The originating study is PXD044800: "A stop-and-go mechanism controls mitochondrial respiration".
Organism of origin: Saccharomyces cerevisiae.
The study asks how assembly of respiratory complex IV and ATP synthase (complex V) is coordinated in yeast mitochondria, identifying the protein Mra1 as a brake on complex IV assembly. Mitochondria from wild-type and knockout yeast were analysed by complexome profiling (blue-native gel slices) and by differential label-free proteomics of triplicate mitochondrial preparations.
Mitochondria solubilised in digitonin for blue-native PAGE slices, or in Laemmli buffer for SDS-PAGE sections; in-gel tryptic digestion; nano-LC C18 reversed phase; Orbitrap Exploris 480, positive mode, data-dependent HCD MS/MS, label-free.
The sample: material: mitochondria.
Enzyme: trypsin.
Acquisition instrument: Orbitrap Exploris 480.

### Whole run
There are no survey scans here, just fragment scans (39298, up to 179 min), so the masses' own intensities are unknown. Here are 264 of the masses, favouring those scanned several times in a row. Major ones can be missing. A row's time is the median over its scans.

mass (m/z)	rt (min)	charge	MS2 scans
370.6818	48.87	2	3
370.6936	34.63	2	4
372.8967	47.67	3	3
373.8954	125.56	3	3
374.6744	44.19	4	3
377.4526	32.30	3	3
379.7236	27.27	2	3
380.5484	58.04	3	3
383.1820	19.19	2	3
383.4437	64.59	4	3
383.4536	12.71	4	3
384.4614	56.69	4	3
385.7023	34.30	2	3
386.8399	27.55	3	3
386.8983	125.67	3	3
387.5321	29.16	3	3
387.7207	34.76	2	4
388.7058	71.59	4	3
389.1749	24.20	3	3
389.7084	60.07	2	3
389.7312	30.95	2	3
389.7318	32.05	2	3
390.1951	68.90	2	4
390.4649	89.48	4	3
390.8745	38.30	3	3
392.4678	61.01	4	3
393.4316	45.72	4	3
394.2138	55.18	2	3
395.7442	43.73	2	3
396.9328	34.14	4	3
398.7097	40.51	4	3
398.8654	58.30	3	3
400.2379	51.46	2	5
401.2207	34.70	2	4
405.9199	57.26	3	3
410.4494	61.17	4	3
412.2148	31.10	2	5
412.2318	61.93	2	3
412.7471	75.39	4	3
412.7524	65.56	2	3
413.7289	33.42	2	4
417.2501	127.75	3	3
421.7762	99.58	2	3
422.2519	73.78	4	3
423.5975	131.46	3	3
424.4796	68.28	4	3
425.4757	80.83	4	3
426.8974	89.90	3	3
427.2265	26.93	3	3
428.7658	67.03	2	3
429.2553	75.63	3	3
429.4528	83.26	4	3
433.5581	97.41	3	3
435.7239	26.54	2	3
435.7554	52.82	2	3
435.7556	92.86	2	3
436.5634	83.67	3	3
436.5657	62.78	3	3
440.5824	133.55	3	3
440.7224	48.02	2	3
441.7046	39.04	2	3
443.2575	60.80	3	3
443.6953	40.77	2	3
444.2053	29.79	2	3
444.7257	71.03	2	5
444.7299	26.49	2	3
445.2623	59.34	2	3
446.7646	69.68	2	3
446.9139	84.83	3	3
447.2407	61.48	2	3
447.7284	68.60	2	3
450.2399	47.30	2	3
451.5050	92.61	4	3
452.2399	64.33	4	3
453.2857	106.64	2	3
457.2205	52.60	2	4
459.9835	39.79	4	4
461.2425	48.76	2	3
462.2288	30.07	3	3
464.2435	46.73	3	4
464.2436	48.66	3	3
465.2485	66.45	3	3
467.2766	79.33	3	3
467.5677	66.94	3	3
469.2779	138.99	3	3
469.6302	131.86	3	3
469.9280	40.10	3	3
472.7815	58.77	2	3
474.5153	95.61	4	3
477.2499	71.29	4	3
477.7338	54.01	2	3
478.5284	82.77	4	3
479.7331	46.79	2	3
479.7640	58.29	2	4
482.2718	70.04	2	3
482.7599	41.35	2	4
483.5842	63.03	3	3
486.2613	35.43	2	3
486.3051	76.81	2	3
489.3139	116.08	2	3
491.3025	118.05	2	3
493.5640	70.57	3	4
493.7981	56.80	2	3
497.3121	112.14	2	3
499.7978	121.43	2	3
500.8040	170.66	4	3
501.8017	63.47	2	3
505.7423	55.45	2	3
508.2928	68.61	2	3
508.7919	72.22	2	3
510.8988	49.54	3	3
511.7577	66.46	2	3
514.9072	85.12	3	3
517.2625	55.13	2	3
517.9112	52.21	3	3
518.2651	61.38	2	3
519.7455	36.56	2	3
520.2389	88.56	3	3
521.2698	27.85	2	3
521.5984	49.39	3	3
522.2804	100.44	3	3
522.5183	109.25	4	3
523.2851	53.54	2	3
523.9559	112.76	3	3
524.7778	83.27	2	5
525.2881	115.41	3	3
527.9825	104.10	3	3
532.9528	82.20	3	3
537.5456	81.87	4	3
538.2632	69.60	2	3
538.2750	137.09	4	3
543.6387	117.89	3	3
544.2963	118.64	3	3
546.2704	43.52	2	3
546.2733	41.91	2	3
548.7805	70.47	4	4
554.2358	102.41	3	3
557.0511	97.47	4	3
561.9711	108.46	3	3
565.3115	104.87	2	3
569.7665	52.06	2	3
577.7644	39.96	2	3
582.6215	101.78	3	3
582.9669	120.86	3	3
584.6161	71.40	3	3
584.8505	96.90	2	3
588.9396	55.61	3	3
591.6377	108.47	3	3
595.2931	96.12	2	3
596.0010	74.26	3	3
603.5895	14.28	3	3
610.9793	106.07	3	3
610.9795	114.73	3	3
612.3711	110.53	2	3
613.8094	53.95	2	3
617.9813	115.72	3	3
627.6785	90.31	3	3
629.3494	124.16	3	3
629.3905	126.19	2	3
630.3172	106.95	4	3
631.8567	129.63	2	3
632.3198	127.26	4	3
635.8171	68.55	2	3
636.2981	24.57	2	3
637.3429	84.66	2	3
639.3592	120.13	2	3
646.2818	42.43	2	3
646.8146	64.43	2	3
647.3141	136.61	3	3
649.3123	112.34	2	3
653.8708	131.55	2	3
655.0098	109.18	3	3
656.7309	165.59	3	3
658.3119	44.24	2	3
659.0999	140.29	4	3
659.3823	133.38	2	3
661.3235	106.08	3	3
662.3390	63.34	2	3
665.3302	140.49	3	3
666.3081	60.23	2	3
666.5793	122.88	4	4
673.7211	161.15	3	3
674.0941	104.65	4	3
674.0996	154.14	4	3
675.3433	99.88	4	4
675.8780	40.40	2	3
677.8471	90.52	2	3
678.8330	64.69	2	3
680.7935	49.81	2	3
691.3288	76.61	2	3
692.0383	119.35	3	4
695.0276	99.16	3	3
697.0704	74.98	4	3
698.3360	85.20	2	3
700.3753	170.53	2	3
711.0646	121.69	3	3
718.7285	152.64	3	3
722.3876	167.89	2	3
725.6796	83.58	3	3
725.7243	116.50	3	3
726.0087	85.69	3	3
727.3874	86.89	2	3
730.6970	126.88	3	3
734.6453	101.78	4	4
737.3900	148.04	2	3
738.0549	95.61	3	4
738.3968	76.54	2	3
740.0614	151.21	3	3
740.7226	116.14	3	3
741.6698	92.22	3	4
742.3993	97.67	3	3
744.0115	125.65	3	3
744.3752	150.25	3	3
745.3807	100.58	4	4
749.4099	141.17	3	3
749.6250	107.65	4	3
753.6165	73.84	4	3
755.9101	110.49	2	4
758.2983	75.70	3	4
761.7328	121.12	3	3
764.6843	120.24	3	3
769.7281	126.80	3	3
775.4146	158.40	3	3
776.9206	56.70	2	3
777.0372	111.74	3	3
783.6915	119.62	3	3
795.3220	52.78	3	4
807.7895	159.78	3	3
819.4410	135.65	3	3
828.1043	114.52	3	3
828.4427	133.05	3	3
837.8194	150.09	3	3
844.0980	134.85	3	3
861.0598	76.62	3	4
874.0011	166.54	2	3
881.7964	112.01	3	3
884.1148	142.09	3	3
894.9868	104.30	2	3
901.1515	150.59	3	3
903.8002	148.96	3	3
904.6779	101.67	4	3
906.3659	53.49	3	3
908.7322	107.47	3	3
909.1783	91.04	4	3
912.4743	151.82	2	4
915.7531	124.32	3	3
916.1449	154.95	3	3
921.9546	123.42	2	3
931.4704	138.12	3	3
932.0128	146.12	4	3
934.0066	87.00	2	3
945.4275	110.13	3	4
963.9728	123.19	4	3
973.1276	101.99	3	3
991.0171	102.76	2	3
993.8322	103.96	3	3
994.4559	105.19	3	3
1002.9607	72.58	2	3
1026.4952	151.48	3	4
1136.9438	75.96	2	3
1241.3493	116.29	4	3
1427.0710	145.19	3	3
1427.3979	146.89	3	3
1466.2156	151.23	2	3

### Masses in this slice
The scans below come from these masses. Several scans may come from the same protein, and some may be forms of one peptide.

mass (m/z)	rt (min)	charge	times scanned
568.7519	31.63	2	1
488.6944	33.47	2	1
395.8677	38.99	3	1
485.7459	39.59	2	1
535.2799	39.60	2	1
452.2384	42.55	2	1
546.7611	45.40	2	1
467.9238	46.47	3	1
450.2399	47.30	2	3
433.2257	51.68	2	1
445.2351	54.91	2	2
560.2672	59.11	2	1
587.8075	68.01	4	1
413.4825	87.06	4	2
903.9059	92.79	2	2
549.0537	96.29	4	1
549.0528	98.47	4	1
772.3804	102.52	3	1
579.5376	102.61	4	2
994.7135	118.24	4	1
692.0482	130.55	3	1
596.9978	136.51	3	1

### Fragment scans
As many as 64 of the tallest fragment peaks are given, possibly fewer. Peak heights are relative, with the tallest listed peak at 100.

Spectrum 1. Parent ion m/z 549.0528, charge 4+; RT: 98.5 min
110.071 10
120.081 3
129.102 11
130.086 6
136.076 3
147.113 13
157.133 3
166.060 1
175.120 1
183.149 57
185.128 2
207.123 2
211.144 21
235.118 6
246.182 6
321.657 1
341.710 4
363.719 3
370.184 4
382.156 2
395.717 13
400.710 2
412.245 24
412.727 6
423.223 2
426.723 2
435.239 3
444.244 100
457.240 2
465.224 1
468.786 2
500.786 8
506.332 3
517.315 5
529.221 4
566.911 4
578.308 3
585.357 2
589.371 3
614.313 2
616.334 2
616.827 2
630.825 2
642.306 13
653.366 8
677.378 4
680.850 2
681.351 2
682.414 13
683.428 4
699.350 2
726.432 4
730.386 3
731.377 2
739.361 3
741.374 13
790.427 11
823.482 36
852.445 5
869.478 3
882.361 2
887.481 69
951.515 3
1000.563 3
Fragment annotation:
* 110.071 = imm. H
* 129.102 = b2^2
* 130.086 = y1-17
* 136.076 = imm. Y
* 147.113 = y1
* 341.710 = y6^2
* 578.308 = b9-18^2
* 585.357 = y5
* 630.825 = b10^2
* 682.414 = y6
* 699.350 = b11^2
Likeliest peptide: KKDHM[Oxidation]YLQLSHLPPEVLK at M+1 (55%) or anything else (45%)

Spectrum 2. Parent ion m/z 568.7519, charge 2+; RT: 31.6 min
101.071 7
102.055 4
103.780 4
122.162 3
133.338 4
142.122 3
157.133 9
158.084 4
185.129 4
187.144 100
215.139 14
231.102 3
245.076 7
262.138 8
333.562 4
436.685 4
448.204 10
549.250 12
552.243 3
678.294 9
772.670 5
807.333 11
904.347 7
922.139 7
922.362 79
Fragment annotation:
* 102.055 = imm. E
* 187.144 = a2
* 215.139 = b2
* 245.076 = internal-DE
* 262.138 = y2
* 448.204 = y4
* 549.250 = y5
* 678.294 = y6
* 807.333 = y7
* 904.347 = y8-18
* 922.362 = y8
Likeliest peptide: TIDEETGEDK (99%)

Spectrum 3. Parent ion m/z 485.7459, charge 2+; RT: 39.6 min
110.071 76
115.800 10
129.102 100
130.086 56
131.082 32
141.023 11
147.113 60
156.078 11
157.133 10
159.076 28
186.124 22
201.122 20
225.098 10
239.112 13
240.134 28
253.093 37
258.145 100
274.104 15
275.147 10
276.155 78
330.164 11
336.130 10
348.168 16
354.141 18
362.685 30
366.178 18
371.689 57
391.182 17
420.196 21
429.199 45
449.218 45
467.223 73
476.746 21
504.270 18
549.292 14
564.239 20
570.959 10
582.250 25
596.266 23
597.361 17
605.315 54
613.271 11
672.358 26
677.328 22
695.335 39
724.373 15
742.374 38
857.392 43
Fragment annotation:
* 110.071 = imm. H
* 129.102 = y1-18
* 130.086 = y1-17
* 147.113 = y1
* 201.122 = a2
* 225.098 = internal-DH-28
* 239.112 = internal-HT
* 253.093 = internal-DH
* 258.145 = y2-18
* 276.155 = y2
* 330.164 = internal-TLD
* 336.130 = internal-DHT-18
* 348.168 = b6^2
* 354.141 = internal-DHT
* 362.685 = y6-18^2
* 366.178 = b3
* 371.689 = y6^2
* 391.182 = y3
* 420.196 = y7-18^2
* 429.199 = y7^2
* 449.218 = b4-18
* 467.223 = b4
* 476.746 = precursor-18^2
* 504.270 = y4
* 605.315 = y5
* 677.328 = b6-18
* 695.335 = b6
* 724.373 = y6-18
* 742.374 = y6
* 857.392 = y7
Likeliest peptide: IDHTLDEK (99%)

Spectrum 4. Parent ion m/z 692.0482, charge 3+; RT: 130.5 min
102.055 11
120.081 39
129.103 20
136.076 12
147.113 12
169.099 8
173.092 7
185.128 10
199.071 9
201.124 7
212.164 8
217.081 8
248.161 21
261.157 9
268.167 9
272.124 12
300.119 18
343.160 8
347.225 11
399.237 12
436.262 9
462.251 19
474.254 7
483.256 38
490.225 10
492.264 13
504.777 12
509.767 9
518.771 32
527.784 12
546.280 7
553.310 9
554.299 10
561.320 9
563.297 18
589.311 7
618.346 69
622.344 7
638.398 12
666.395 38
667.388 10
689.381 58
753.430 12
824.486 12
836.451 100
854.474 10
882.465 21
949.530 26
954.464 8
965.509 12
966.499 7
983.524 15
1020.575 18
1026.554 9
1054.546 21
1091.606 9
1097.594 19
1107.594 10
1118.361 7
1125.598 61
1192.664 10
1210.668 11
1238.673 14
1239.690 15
Fragment annotation:
* 102.055 = a1
* 120.081 = imm. F
* 129.103 = y1-18
* 147.113 = y1
* 173.092 = internal-TA
* 185.128 = internal-AI
* 199.071 = internal-SE-18
* 201.124 = internal-IS
* 217.081 = internal-SE
* 248.161 = y2
* 268.167 = internal-LPG
* 272.124 = internal-GVD
* 343.160 = internal-AGVD
* 347.225 = y3
* 399.237 = b3
* 462.251 = y4
* 483.256 = b9-18^2
* 492.264 = b9^2
* 518.771 = b10-18^2
* 527.784 = b10^2
* 553.310 = b5
* 554.299 = b11-18^2
* 561.320 = y5
* 563.297 = b11^2
* 618.346 = y6
* 638.398 = a6
* 666.395 = b6
* 689.381 = y7
* 753.430 = b7
* 836.451 = y8
* 854.474 = a8
* 882.465 = b8
* 949.530 = y9
* 965.509 = b9-18
* 966.499 = b9-17
* 983.524 = b9
* 1020.575 = y10
* 1026.554 = a10
* 1054.546 = b10
* 1091.606 = y11
* 1097.594 = a11
* 1107.594 = b11-18
* 1125.598 = b11
* 1192.664 = y12
* 1238.673 = b12
Likeliest peptide: ERLPGISETAAIFAGVDVTK (90%)

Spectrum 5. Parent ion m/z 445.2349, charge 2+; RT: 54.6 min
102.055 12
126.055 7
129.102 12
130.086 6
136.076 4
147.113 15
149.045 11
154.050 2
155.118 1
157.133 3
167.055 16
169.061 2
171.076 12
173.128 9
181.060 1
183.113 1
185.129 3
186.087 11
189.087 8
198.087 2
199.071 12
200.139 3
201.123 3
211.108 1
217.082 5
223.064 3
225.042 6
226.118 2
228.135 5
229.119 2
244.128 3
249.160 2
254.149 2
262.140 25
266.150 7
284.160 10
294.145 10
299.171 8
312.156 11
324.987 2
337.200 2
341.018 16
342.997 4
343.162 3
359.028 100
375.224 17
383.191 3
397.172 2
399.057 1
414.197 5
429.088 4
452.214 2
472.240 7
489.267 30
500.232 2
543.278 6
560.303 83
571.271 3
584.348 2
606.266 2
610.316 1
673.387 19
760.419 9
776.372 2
Fragment annotation:
* 102.055 = a1
* 129.102 = y1-18
* 130.086 = y1-17
* 147.113 = y1
* 157.133 = internal-IA-28
* 173.128 = internal-SI-28
* 183.113 = internal-SI-18
* 185.129 = internal-IA
* 186.087 = internal-AN
* 189.087 = a2
* 199.071 = b2-18
* 200.139 = internal-NL-28
* 201.123 = internal-SI
* 217.082 = b2
* 228.135 = internal-NL
* 229.119 = internal-LD
* 244.128 = y2-18
* 262.140 = y2
* 299.171 = internal-IAN
* 312.156 = b3-18
* 337.200 = y6^2
* 343.162 = internal-NLD
* 375.224 = y3
* 383.191 = b4-18
* 414.197 = internal-ANLD
* 472.240 = y4-17
* 489.267 = y4
* 543.278 = y5-17
* 560.303 = y5
* 610.316 = b6-18
* 673.387 = y6
* 760.419 = y7
Likeliest peptide: ESIANLDK (99%)

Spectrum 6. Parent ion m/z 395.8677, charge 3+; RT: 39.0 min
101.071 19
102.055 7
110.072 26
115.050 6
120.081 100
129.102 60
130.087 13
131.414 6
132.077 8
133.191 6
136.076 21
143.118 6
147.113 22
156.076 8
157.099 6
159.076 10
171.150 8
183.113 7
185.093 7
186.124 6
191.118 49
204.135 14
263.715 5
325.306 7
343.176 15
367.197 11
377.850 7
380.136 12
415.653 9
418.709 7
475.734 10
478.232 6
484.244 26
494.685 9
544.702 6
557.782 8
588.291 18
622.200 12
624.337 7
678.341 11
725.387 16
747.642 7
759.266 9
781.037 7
Fragment annotation:
* 101.071 = imm. Q
* 102.055 = imm. E
* 115.050 = internal-GG
* 120.081 = imm. F
* 129.102 = y1-18
* 130.087 = y1-17
* 136.076 = imm. Y
* 147.113 = y1
* 186.124 = y2-18
* 191.118 = a2
* 204.135 = y2
* 367.197 = y3
* 418.709 = y7-17^2
* 475.734 = y9-17^2
* 478.232 = y4-18
* 484.244 = y9^2
* 557.782 = y10^2
* 624.337 = y5
* 725.387 = y6
Likeliest peptide: AFGGQTKEYGK (99%)

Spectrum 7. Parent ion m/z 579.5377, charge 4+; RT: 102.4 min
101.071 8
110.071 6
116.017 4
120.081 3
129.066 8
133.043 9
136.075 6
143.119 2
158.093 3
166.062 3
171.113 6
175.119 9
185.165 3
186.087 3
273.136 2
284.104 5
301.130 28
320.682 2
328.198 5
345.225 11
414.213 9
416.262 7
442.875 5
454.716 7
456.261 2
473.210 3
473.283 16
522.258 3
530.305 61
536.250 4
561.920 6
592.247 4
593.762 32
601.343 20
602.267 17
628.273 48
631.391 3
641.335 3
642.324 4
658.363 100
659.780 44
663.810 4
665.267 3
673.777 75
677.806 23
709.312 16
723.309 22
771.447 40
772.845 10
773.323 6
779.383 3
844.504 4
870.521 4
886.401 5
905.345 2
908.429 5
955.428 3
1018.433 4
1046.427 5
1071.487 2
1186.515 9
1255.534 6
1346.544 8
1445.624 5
Fragment annotation:
* 101.071 = internal-GA-28
* 110.071 = imm. H
* 129.066 = internal-GA
* 133.043 = imm. C(cam)
* 136.075 = imm. Y
* 143.119 = internal-IG-28
* 158.093 = y1-17
* 171.113 = internal-IG
* 175.119 = y1
* 186.087 = internal-GAG
* 273.136 = a2
* 301.130 = b2
* 328.198 = y3-17
* 345.225 = y3
* 414.213 = b3
* 416.262 = y4
* 454.716 = b7^2
* 456.261 = y5-17
* 473.283 = y5
* 530.305 = y6
* 536.250 = b8^2
* 593.762 = b9^2
* 601.343 = y7
* 641.335 = y8-17
* 642.324 = b5
* 658.363 = y8
* 673.777 = b10^2
* 723.309 = b11^2
* 771.447 = y9
* 772.845 = b12^2
* 779.383 = b6
* 870.521 = y10
* 886.401 = y17-17^2
* 908.429 = b7
* 1071.487 = b8
* 1186.515 = b9
* 1346.544 = b10
* 1445.624 = b11
Likeliest peptide: YHIIDHEYDC[Carbamidomethyl]VVIGAGGAGLR (99%)

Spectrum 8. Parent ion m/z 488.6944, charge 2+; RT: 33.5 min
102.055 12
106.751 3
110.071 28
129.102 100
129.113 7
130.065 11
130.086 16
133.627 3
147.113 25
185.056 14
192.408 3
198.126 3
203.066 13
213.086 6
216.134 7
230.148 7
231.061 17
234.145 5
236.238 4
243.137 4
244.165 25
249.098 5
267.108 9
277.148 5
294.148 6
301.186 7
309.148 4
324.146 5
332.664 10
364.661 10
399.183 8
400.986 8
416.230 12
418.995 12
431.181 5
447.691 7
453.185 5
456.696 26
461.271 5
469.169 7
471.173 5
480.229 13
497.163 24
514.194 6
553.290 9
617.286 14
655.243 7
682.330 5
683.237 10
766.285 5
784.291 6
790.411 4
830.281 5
Fragment annotation:
* 102.055 = imm. E
* 110.071 = imm. H
* 129.102 = y1-18
* 130.086 = y1-17
* 147.113 = y1
* 203.066 = a2
* 230.148 = y2-64
* 231.061 = b2
* 277.148 = y4-64^2
* 294.148 = y2
* 309.148 = y4^2
* 364.661 = y5-18^2
* 399.183 = y6-64^2
* 416.230 = y3-64
* 431.181 = y6^2
* 453.185 = internal-EHW
* 456.696 = precursor-64^2
* 469.169 = a4
* 480.229 = y3
* 497.163 = b4
* 553.290 = y4-64
* 617.286 = y4
* 655.243 = a5
* 682.330 = y5-64
* 683.237 = b5
* 830.281 = b6
Likeliest peptide: DDEHWM[Oxidation]K (99%)

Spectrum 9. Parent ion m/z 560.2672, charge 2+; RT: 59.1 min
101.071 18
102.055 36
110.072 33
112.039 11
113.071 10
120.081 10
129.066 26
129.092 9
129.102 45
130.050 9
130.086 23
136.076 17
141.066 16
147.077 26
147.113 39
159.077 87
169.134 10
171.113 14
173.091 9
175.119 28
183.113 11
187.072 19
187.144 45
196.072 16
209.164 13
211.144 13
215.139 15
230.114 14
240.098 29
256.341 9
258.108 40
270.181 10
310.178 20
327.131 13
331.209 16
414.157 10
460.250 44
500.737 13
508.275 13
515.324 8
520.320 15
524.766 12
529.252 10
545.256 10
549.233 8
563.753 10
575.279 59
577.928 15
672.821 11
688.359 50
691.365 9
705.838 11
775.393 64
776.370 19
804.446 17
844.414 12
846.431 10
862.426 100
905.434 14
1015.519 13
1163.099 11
Fragment annotation:
* 101.071 = imm. Q
* 102.055 = a1
* 130.050 = b1
* 159.077 = internal-EG-28
* 175.119 = y1
* 187.072 = internal-EG
* 230.114 = a2
* 240.098 = b2-18
* 258.108 = b2
* 327.131 = b3-18
* 331.209 = y3
* 414.157 = b4-18
* 460.250 = y4
* 545.256 = b5
* 575.279 = y5
* 688.359 = y6
* 775.393 = y7
* 844.414 = y8-18
* 862.426 = y8
Likeliest peptide: [Formyl]-TQSSLDEGVR (85%) or T[Formyl]QSSLDEGVR (5%)

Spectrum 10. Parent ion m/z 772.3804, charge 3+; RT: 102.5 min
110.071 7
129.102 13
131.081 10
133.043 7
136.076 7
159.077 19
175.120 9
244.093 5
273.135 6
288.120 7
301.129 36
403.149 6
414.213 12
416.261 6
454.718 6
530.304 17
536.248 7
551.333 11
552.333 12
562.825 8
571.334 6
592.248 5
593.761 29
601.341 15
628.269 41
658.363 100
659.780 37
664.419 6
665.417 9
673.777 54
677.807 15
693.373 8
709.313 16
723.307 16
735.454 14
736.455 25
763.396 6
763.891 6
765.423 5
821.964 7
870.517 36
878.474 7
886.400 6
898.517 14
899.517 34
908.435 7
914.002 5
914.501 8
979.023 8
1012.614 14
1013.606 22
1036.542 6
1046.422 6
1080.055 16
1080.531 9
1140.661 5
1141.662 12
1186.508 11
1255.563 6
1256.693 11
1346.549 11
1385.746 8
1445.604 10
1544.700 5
The same neutral mass as scan 7, in a different charge state and at about the same time. Shared peaks include scan 7's b11, b11^2, y1, y4, y6, y7, y8 and y10.
Fragment annotation:
* 110.071 = imm. H
* 133.043 = imm. C(cam)
* 136.076 = imm. Y
* 175.120 = y1
* 273.135 = a2
* 301.129 = b2
* 414.213 = b3
* 416.261 = y4
* 454.718 = b7^2
* 530.304 = y6
* 536.248 = b8^2
* 593.761 = b9^2
* 601.341 = y7
* 658.363 = y8
* 673.777 = b10^2
* 723.307 = b11^2
* 870.517 = y10
* 886.400 = y17-17^2
* 1186.508 = b9
* 1346.549 = b10
* 1445.604 = b11
Likeliest peptide: YHIIDHEYDC[Carbamidomethyl]VVIGAGGAGLR (99%)
Another precursor seems to contribute: SAEDQLYAITFRK (2+, m/z 771.40): b2 159.077, b3 288.120, b4 403.149, y4 551.333, y5 664.419, y6 735.454, y7 898.517

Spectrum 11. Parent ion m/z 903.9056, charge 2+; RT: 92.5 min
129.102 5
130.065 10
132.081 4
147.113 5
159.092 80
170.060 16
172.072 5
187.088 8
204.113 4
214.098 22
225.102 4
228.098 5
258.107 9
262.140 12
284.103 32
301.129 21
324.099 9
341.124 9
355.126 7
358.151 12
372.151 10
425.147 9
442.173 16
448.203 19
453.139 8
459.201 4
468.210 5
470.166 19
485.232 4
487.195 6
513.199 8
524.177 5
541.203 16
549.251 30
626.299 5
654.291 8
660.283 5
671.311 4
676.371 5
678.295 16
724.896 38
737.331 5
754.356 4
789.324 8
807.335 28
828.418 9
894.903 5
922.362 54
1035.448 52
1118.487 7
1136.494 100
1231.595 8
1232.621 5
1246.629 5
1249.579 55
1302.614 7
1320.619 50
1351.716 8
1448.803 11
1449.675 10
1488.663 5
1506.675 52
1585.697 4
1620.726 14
Against scan 2, this peptide measures about 670.31 Da heavier. Recurring here: scan 2's y2, y4, y5, y6, y7 and y8.
Fragment annotation:
* 129.102 = y1-18
* 147.113 = y1
* 159.092 = imm. W
* 172.072 = internal-NG
* 258.107 = internal-GEA
* 262.140 = y2
* 284.103 = b2-17
* 301.129 = b2
* 341.124 = b3-17
* 358.151 = b3
* 372.151 = internal-NGEA
* 448.203 = y4
* 459.201 = a4
* 470.166 = b4-17
* 487.195 = b4
* 541.203 = b5-17
* 549.251 = y5
* 654.291 = b6-17
* 660.283 = y6-18
* 671.311 = b6
* 678.295 = y6
* 754.356 = b7-18
* 789.324 = y7-18
* 807.335 = y7
* 894.903 = precursor-18^2
* 922.362 = y8
* 1035.448 = y9
* 1118.487 = y10-18
* 1136.494 = y10
* 1249.579 = y11
* 1302.614 = y12-18
* 1320.619 = y12
* 1488.663 = y14-18
* 1506.675 = y14
* 1620.726 = y15
Likeliest peptide: WNGEALTIDEETGEDK (99%)

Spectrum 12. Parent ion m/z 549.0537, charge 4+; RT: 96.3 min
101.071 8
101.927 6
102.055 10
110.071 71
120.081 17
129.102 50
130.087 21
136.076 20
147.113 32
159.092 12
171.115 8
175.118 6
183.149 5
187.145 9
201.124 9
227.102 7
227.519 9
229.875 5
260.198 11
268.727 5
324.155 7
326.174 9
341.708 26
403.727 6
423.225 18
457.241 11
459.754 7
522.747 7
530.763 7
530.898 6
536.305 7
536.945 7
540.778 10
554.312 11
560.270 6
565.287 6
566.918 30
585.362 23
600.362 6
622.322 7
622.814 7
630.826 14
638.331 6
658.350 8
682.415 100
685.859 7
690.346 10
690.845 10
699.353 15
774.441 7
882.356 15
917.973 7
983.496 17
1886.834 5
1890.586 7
Fragment annotation:
* 101.071 = imm. Q
* 102.055 = imm. E
* 110.071 = imm. H
* 129.102 = b2^2
* 130.087 = y1-17
* 136.076 = imm. Y
* 147.113 = y1
* 201.124 = internal-LS
* 227.102 = internal-PE
* 260.198 = y2
* 324.155 = internal-PPE
* 326.174 = internal-PEV
* 341.708 = y6^2
* 423.225 = internal-PPEV
* 530.763 = b8^2
* 585.362 = y5
* 630.826 = b10^2
* 682.415 = y6
* 690.346 = b11-18^2
* 690.845 = b11-17^2
* 699.353 = b11^2
Likeliest peptide: KKDHM[Oxidation]YLQLSHLPPEVLK at M+1 (85%) or anything else (15%)

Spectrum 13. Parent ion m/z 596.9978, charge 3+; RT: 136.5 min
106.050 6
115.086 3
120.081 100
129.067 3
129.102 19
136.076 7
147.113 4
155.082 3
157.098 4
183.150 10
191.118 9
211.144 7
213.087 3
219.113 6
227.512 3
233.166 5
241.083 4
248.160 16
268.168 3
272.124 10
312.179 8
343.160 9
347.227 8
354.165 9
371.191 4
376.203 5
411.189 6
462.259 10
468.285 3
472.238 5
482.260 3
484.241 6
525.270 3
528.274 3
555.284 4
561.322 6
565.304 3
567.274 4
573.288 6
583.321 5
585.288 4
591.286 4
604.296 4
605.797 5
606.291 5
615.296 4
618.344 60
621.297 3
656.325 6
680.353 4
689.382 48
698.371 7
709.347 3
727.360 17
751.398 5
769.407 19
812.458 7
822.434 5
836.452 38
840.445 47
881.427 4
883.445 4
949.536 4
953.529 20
Compared with scan 4, the neutral mass is about 285.15 Da lighter. Recurring here: scan 4's y2, y3, y4, y5, y6, y7, y8 and y9. Moved by the same mass: that scan's b7 to 468.285 (b5 here), b9 to 698.371 (b7 here), b10 to 769.407 (b8 here), b11 to 840.445 (b9 here), b12 to 953.529 (b10 here).
Fragment annotation:
* 120.081 = imm. F
* 129.067 = internal-AG
* 129.102 = y1-18
* 147.113 = y1
* 155.082 = internal-PG
* 157.098 = internal-GV
* 183.150 = a2
* 191.118 = internal-FA-28
* 211.144 = b2
* 219.113 = internal-FA
* 248.160 = y2
* 268.168 = b3
* 272.124 = internal-GVD
* 343.160 = internal-AGVD
* 347.227 = y3
* 371.191 = internal-GVDV
* 462.259 = y4
* 468.285 = b5
* 484.241 = internal-PGISE
* 561.322 = y5
* 585.288 = internal-PGISET
* 618.344 = y6
* 680.353 = b7-18
* 689.382 = y7
* 698.371 = b7
* 751.398 = b8-18
* 769.407 = b8
* 822.434 = b9-18
* 836.452 = y8
* 840.445 = b9
* 949.536 = y9
* 953.529 = b10
Likeliest peptide: LPGISETAAIFAGVDVTK (99%)

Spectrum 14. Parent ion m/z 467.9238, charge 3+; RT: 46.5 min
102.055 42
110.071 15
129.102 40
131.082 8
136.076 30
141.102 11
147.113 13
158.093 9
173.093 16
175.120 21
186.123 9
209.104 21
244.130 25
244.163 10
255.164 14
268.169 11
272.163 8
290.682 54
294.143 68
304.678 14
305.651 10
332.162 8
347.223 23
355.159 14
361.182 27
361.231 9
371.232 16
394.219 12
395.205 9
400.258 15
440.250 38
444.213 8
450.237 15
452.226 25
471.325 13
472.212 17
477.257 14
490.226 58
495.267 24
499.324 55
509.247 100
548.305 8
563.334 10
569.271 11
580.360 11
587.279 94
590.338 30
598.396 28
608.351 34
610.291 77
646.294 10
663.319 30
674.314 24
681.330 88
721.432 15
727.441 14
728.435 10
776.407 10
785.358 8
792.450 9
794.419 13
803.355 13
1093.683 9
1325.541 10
Fragment annotation:
* 110.071 = imm. H
* 136.076 = imm. Y
* 158.093 = y1-17
* 173.093 = internal-AT
* 175.120 = y1
* 209.104 = b2
* 304.678 = b5^2
* 305.651 = y6^2
* 332.162 = y7-18^2
* 394.219 = b3
* 395.205 = y3
* 400.258 = internal-K[Carbamidomethyl]TI
* 452.226 = y4
* 477.257 = b4-18
* 495.267 = b4
* 509.247 = y5
* 580.360 = a5
* 590.338 = b5-18
* 608.351 = b5
* 610.291 = y6
* 663.319 = y7-18
* 681.330 = y7
* 721.432 = b6
* 776.407 = y8-18
* 794.419 = y8
Likeliest peptide: AHK[Carbamidomethyl]TIIATGGYGR (70%) or anything else (30%)

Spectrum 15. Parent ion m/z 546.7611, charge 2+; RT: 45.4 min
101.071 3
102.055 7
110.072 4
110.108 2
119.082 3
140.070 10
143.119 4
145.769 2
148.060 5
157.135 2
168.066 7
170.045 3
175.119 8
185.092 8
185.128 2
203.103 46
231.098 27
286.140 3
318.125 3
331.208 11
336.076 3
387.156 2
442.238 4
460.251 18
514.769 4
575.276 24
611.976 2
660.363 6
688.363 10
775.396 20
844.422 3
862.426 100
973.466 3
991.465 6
Compared with scan 9, this peptide measures about 27.01 Da lighter. The peaks in common include scan 9's y1, y3, y4, y5, y6, y7 and y8. Shifted by that mass: scan 9's b2 to 231.098.
Fragment annotation:
* 102.055 = imm. E
* 175.119 = y1
* 203.103 = a2
* 231.098 = b2
* 286.140 = internal-EGV
* 318.125 = b3
* 331.208 = y3
* 387.156 = b4-18
* 442.238 = y4-18
* 460.251 = y4
* 575.276 = y5
* 688.363 = y6
* 775.396 = y7
* 844.422 = y8-18
* 862.426 = y8
* 973.466 = y9-18
* 991.465 = y9
Likeliest peptide: TQ[Deamidated]SSLDEGVR (99%)

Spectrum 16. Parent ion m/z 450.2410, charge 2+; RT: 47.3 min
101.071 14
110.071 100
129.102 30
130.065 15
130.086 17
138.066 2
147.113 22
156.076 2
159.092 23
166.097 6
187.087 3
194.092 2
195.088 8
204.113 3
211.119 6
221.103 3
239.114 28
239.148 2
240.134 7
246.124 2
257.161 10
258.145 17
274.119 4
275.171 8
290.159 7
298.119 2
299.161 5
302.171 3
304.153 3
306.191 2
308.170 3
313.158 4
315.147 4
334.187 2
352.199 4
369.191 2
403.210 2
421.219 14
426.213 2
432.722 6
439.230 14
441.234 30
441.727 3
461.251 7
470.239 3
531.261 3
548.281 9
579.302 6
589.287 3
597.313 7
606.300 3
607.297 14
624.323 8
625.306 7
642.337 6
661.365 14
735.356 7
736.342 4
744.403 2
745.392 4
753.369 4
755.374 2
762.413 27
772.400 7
Fragment annotation:
* 101.071 = imm. Q
* 110.071 = imm. H
* 129.102 = y1-18
* 130.086 = y1-17
* 147.113 = y1
* 159.092 = imm. W
* 211.119 = a2
* 221.103 = b2-18
* 239.114 = b2
* 246.124 = internal-SW-28
* 257.161 = y2-18
* 258.145 = y2-17
* 274.119 = internal-SW
* 275.171 = y2
* 302.171 = internal-TLS
* 304.153 = b5-18^2
* 313.158 = b5^2
* 315.147 = internal-WQ
* 334.187 = b3-18
* 352.199 = b3
* 421.219 = b4-18
* 439.230 = b4
* 441.234 = precursor-18^2
* 441.727 = precursor-17^2
* 461.251 = y3
* 531.261 = y4-17
* 548.281 = y4
* 597.313 = a5
* 607.297 = b5-18
* 625.306 = b5
* 661.365 = y5
* 735.356 = b6-18
* 736.342 = b6-17
* 744.403 = y6-18
* 745.392 = y6-17
* 753.369 = b6
* 762.413 = y6
Likeliest peptide: HTLSWQK (99%)

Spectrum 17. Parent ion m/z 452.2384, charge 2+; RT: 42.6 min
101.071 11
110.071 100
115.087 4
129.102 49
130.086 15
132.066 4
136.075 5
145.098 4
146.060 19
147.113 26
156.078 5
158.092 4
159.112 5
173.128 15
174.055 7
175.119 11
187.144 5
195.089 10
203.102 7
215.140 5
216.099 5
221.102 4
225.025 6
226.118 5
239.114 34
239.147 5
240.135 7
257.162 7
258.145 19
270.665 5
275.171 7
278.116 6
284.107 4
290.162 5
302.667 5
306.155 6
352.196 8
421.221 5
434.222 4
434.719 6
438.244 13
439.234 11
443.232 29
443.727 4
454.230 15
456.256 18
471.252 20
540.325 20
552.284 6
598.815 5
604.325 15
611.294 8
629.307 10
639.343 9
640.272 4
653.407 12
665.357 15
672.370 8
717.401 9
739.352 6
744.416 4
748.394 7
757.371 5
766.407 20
Relative to scan 16, the neutral mass is about 3.99 Da heavier. Shared peaks include scan 16's b2, b3, b4, y1 and y2. Moved by the same mass: scan 16's b5 to 629.307, b6 to 757.371, y4 to 552.284, y5 to 665.357, y6 to 766.407.
Fragment annotation:
* 101.071 = imm. Q
* 110.071 = imm. H
* 129.102 = y1-18
* 130.086 = y1-17
* 147.113 = y1
* 187.144 = internal-TL-28
* 215.140 = internal-TL
* 221.102 = b2-18
* 239.114 = b2
* 257.162 = y2-18
* 258.145 = y2-17
* 275.171 = y2
* 278.116 = internal-SW[Trp->Kynurenin]
* 306.155 = b5-18^2
* 352.196 = b3
* 421.221 = b4-18
* 439.234 = b4
* 443.232 = precursor-18^2
* 443.727 = precursor-17^2
* 552.284 = y4
* 611.294 = b5-18
* 629.307 = b5
* 665.357 = y5
* 739.352 = b6-18
* 748.394 = y6-18
* 757.371 = b6
* 766.407 = y6
Likeliest peptide: HTLSW[Trp->Kynurenin]QK (90%)

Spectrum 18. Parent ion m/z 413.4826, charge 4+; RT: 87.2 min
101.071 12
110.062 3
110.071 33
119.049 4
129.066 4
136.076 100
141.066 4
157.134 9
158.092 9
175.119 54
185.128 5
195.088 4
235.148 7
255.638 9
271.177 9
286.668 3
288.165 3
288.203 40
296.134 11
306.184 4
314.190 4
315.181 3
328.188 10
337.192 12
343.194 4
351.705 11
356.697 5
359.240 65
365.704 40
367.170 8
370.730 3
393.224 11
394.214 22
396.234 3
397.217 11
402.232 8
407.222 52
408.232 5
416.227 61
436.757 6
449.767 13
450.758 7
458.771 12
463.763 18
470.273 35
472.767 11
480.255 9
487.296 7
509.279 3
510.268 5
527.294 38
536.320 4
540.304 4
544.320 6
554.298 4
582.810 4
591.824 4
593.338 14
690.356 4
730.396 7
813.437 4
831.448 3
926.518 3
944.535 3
Fragment annotation:
* 101.071 = imm. Q
* 110.071 = imm. H
* 136.076 = imm. Y
* 141.066 = b2-18
* 157.134 = internal-AL-28
* 158.092 = y1-17
* 175.119 = y1
* 185.128 = internal-AL
* 195.088 = internal-GH
* 271.177 = y2-17
* 288.165 = b6-18^2
* 288.203 = y2
* 296.134 = b3
* 356.697 = b7-18^2
* 359.240 = y3
* 365.704 = b7^2
* 367.170 = b4
* 407.222 = b8-18^2
* 416.227 = b8^2
* 463.763 = b9-18^2
* 470.273 = y4-17
* 472.767 = b9^2
* 480.255 = b5
* 487.296 = y4
* 527.294 = y5-17
* 544.320 = y5
* 554.298 = b10^2
* 582.810 = b11^2
* 593.338 = b6
* 690.356 = y6-17
* 730.396 = b7
* 813.437 = b8-18
* 831.448 = b8
* 926.518 = b9-18
* 944.535 = b9
Likeliest peptide: TGHALLHTLYGQALR (99%)

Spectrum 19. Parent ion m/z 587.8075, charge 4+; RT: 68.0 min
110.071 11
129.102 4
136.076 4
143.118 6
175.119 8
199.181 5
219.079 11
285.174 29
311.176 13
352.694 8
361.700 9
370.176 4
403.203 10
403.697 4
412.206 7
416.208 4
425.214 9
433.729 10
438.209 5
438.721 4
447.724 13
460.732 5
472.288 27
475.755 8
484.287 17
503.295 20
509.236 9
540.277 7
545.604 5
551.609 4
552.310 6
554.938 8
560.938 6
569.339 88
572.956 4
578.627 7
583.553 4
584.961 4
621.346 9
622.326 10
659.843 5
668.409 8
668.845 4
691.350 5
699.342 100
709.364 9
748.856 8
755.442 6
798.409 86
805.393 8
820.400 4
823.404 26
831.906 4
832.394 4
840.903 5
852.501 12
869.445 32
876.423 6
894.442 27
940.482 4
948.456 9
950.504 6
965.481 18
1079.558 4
Fragment annotation:
* 110.071 = imm. H
* 175.119 = y1
* 285.174 = y5^2
* 311.176 = b5^2
* 352.694 = b6-18^2
* 361.700 = b6^2
* 472.288 = y4
* 475.755 = b8^2
* 484.287 = b4
* 540.277 = b9^2
* 552.310 = y5-17
* 560.938 = b14^3
* 569.339 = y5
* 583.553 = precursor-17^4
* 621.346 = b5
* 659.843 = b11-18^2
* 668.409 = y6
* 668.845 = b11^2
* 748.856 = b12^2
* 755.442 = y7
* 805.393 = y14-17^2
* 831.906 = b14-18^2
* 832.394 = b14-17^2
* 840.903 = b14^2
* 852.501 = y8
* 950.504 = b8
Likeliest peptide: RVIDHTLDEKEC[Carbamidomethyl]PSVPPTVR (99%)

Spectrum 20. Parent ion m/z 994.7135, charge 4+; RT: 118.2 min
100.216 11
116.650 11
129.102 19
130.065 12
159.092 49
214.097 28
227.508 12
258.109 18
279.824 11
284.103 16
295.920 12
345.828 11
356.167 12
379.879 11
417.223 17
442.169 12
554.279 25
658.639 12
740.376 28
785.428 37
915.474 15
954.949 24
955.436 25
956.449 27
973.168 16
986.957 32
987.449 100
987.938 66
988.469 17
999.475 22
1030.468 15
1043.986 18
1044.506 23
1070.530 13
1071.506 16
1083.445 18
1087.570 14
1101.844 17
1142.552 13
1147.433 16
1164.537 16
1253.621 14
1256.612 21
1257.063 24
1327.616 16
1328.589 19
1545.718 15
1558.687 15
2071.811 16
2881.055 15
Fragment annotation:
* 159.092 = imm. W
* 258.109 = internal-GEA
* 284.103 = b2-17
* 417.223 = y4
* 554.279 = y5
* 740.376 = y7
* 986.957 = y19^2
* 999.475 = y9
* 1070.530 = y10
* 1142.552 = b21^2
* 1327.616 = y13
* 1558.687 = y15
Likeliest peptide: WNGEALTIDEETGEDKVIP[Oxidation]GLMAC[Carbamidomethyl]GEAAC[Carbamidomethyl]VSVHGANR at M+3 (50%) or WNGEALTIDEETGEDKVIPGLM[Oxidation]AC[Carbamidomethyl]GEAAC[Carbamidomethyl]VSVHGANR at M+3 (40%)

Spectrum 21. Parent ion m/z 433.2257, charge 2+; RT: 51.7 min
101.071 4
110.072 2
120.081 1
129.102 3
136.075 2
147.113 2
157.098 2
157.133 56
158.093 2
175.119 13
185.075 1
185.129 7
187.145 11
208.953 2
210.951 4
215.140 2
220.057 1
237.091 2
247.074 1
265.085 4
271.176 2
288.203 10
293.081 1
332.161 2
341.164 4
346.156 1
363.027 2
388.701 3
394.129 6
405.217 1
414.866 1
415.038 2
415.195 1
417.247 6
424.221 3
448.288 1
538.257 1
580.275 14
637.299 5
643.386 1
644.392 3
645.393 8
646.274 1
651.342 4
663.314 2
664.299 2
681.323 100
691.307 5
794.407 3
Fragment annotation:
* 157.133 = a2
* 158.093 = y1-17
* 175.119 = y1
* 185.129 = b2
* 187.145 = internal-IT-28
* 215.140 = internal-IT
* 237.091 = internal-TM[Dioxidation]-28
* 247.074 = internal-TM[Dioxidation]-18
* 265.085 = internal-TM[Dioxidation]
* 271.176 = y2-17
* 288.203 = y2
* 293.081 = internal-M[Dioxidation]E
* 332.161 = y5-18^2
* 341.164 = y5^2
* 388.701 = y6-18^2
* 394.129 = internal-TM[Dioxidation]E
* 417.247 = y3
* 424.221 = precursor-18^2
* 580.275 = y4
* 663.314 = y5-18
* 664.299 = y5-17
* 681.323 = y5
* 794.407 = y6
Likeliest peptide: AITM[Dioxidation]EIR (90%)

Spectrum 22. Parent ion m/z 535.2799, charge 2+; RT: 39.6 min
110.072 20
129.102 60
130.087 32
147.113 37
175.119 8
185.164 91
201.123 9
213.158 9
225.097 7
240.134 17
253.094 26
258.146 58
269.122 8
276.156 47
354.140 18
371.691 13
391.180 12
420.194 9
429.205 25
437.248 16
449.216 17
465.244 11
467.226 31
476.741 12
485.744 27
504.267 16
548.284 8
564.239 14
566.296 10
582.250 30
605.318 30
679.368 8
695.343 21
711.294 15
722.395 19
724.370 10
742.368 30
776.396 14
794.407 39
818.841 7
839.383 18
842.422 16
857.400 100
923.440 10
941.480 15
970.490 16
Against scan 3, this peptide measures about 99.07 Da heavier. Recurring here: that scan's y2, y3, y4, y5, y6, y6^2, y7 and y7^2. Moved by the same mass: that scan's b3 to 465.244 (b4 here), b4 to 566.296 (b5 here), b6 to 794.407 (b7 here).
Fragment annotation:
* 110.072 = imm. H
* 129.102 = y1-18
* 130.087 = y1-17
* 147.113 = y1
* 185.164 = a2
* 213.158 = b2
* 225.097 = internal-DH-28
* 253.094 = internal-DH
* 258.146 = y2-18
* 276.156 = y2
* 354.140 = internal-DHT
* 371.691 = y6^2
* 391.180 = y3
* 420.194 = y7-18^2
* 429.205 = y7^2
* 437.248 = a4
* 465.244 = b4
* 467.226 = internal-IDHT
* 476.741 = y8-18^2
* 485.744 = y8^2
* 504.267 = y4
* 548.284 = b5-18
* 566.296 = b5
* 605.318 = y5
* 679.368 = b6
* 724.370 = y6-18
* 742.368 = y6
* 776.396 = b7-18
* 794.407 = b7
* 839.383 = y7-18
* 857.400 = y7
* 923.440 = b8
* 970.490 = y8
Likeliest peptide: VIDHTLDEK (99%)

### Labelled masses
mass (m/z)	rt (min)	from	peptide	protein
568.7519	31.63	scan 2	TIDEETGEDK	SDH1 (or a close relative)
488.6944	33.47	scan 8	DDEHWM[Oxidation]K	SDH1
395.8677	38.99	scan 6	AFGGQTKEYGK	SDH1
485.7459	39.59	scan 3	IDHTLDEK	SDH1
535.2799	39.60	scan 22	VIDHTLDEK	SDH1
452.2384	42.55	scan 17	HTLSW[Trp->Kynurenin]QK	SDH1 (or a close relative)
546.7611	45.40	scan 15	TQ[Deamidated]SSLDEGVR	SDH1
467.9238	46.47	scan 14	AHK[Carbamidomethyl]TIIATGGYGR (uncertain)	SDH1, if the peptide is right
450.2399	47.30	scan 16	HTLSWQK	SDH1 (or a close relative)
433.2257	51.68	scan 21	AITM[Dioxidation]EIR	SDH1 (or a close relative)
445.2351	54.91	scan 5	ESIANLDK	SDH1 (or a close relative)
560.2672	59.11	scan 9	[Formyl]-TQSSLDEGVR (site uncertain)	SDH1
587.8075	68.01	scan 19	RVIDHTLDEKEC[Carbamidomethyl]PSVPPTVR	SDH1
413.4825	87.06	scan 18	TGHALLHTLYGQALR	SDH1
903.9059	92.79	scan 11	WNGEALTIDEETGEDK	SDH1
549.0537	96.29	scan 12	KKDHM[Oxidation]YLQLSHLPPEVLK at M+1	SDH1
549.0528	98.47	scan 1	KKDHM[Oxidation]YLQLSHLPPEVLK at M+1 (uncertain)	SDH1, if the peptide is right
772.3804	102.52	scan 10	YHIIDHEYDC[Carbamidomethyl]VVIGAGGAGLR	SDH1
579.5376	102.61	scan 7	YHIIDHEYDC[Carbamidomethyl]VVIGAGGAGLR	SDH1
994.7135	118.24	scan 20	WNGEALTIDEETGEDKVIP[Oxidation]GLMAC[Carbamidomethyl]GEAAC[Carbamidomethyl]VSVHGANR at M+3 (site uncertain)	SDH1
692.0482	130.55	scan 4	ERLPGISETAAIFAGVDVTK	SDH1
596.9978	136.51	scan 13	LPGISETAAIFAGVDVTK	SDH1

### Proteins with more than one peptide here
- Scans 2, 3, 4, 5, 6, 7, 8, 9, 10, 11, 12, 13, 15, 16, 17, 18, 19, 20, 21 and 22: 17 peptides of Succinate dehydrogenase [ubiquinone] flavoprotein subunit, mitochondrial (SDH1, Q00711). These scans cover residues 46-66, 163-173, 187-201, 337-343, 351-388, 408-444, 484-491, 521-530, 594-607 and 619-638 of its 640 residues. 4 of the peptides could also come from a close relative. Scans 1 and 14 may belong here too.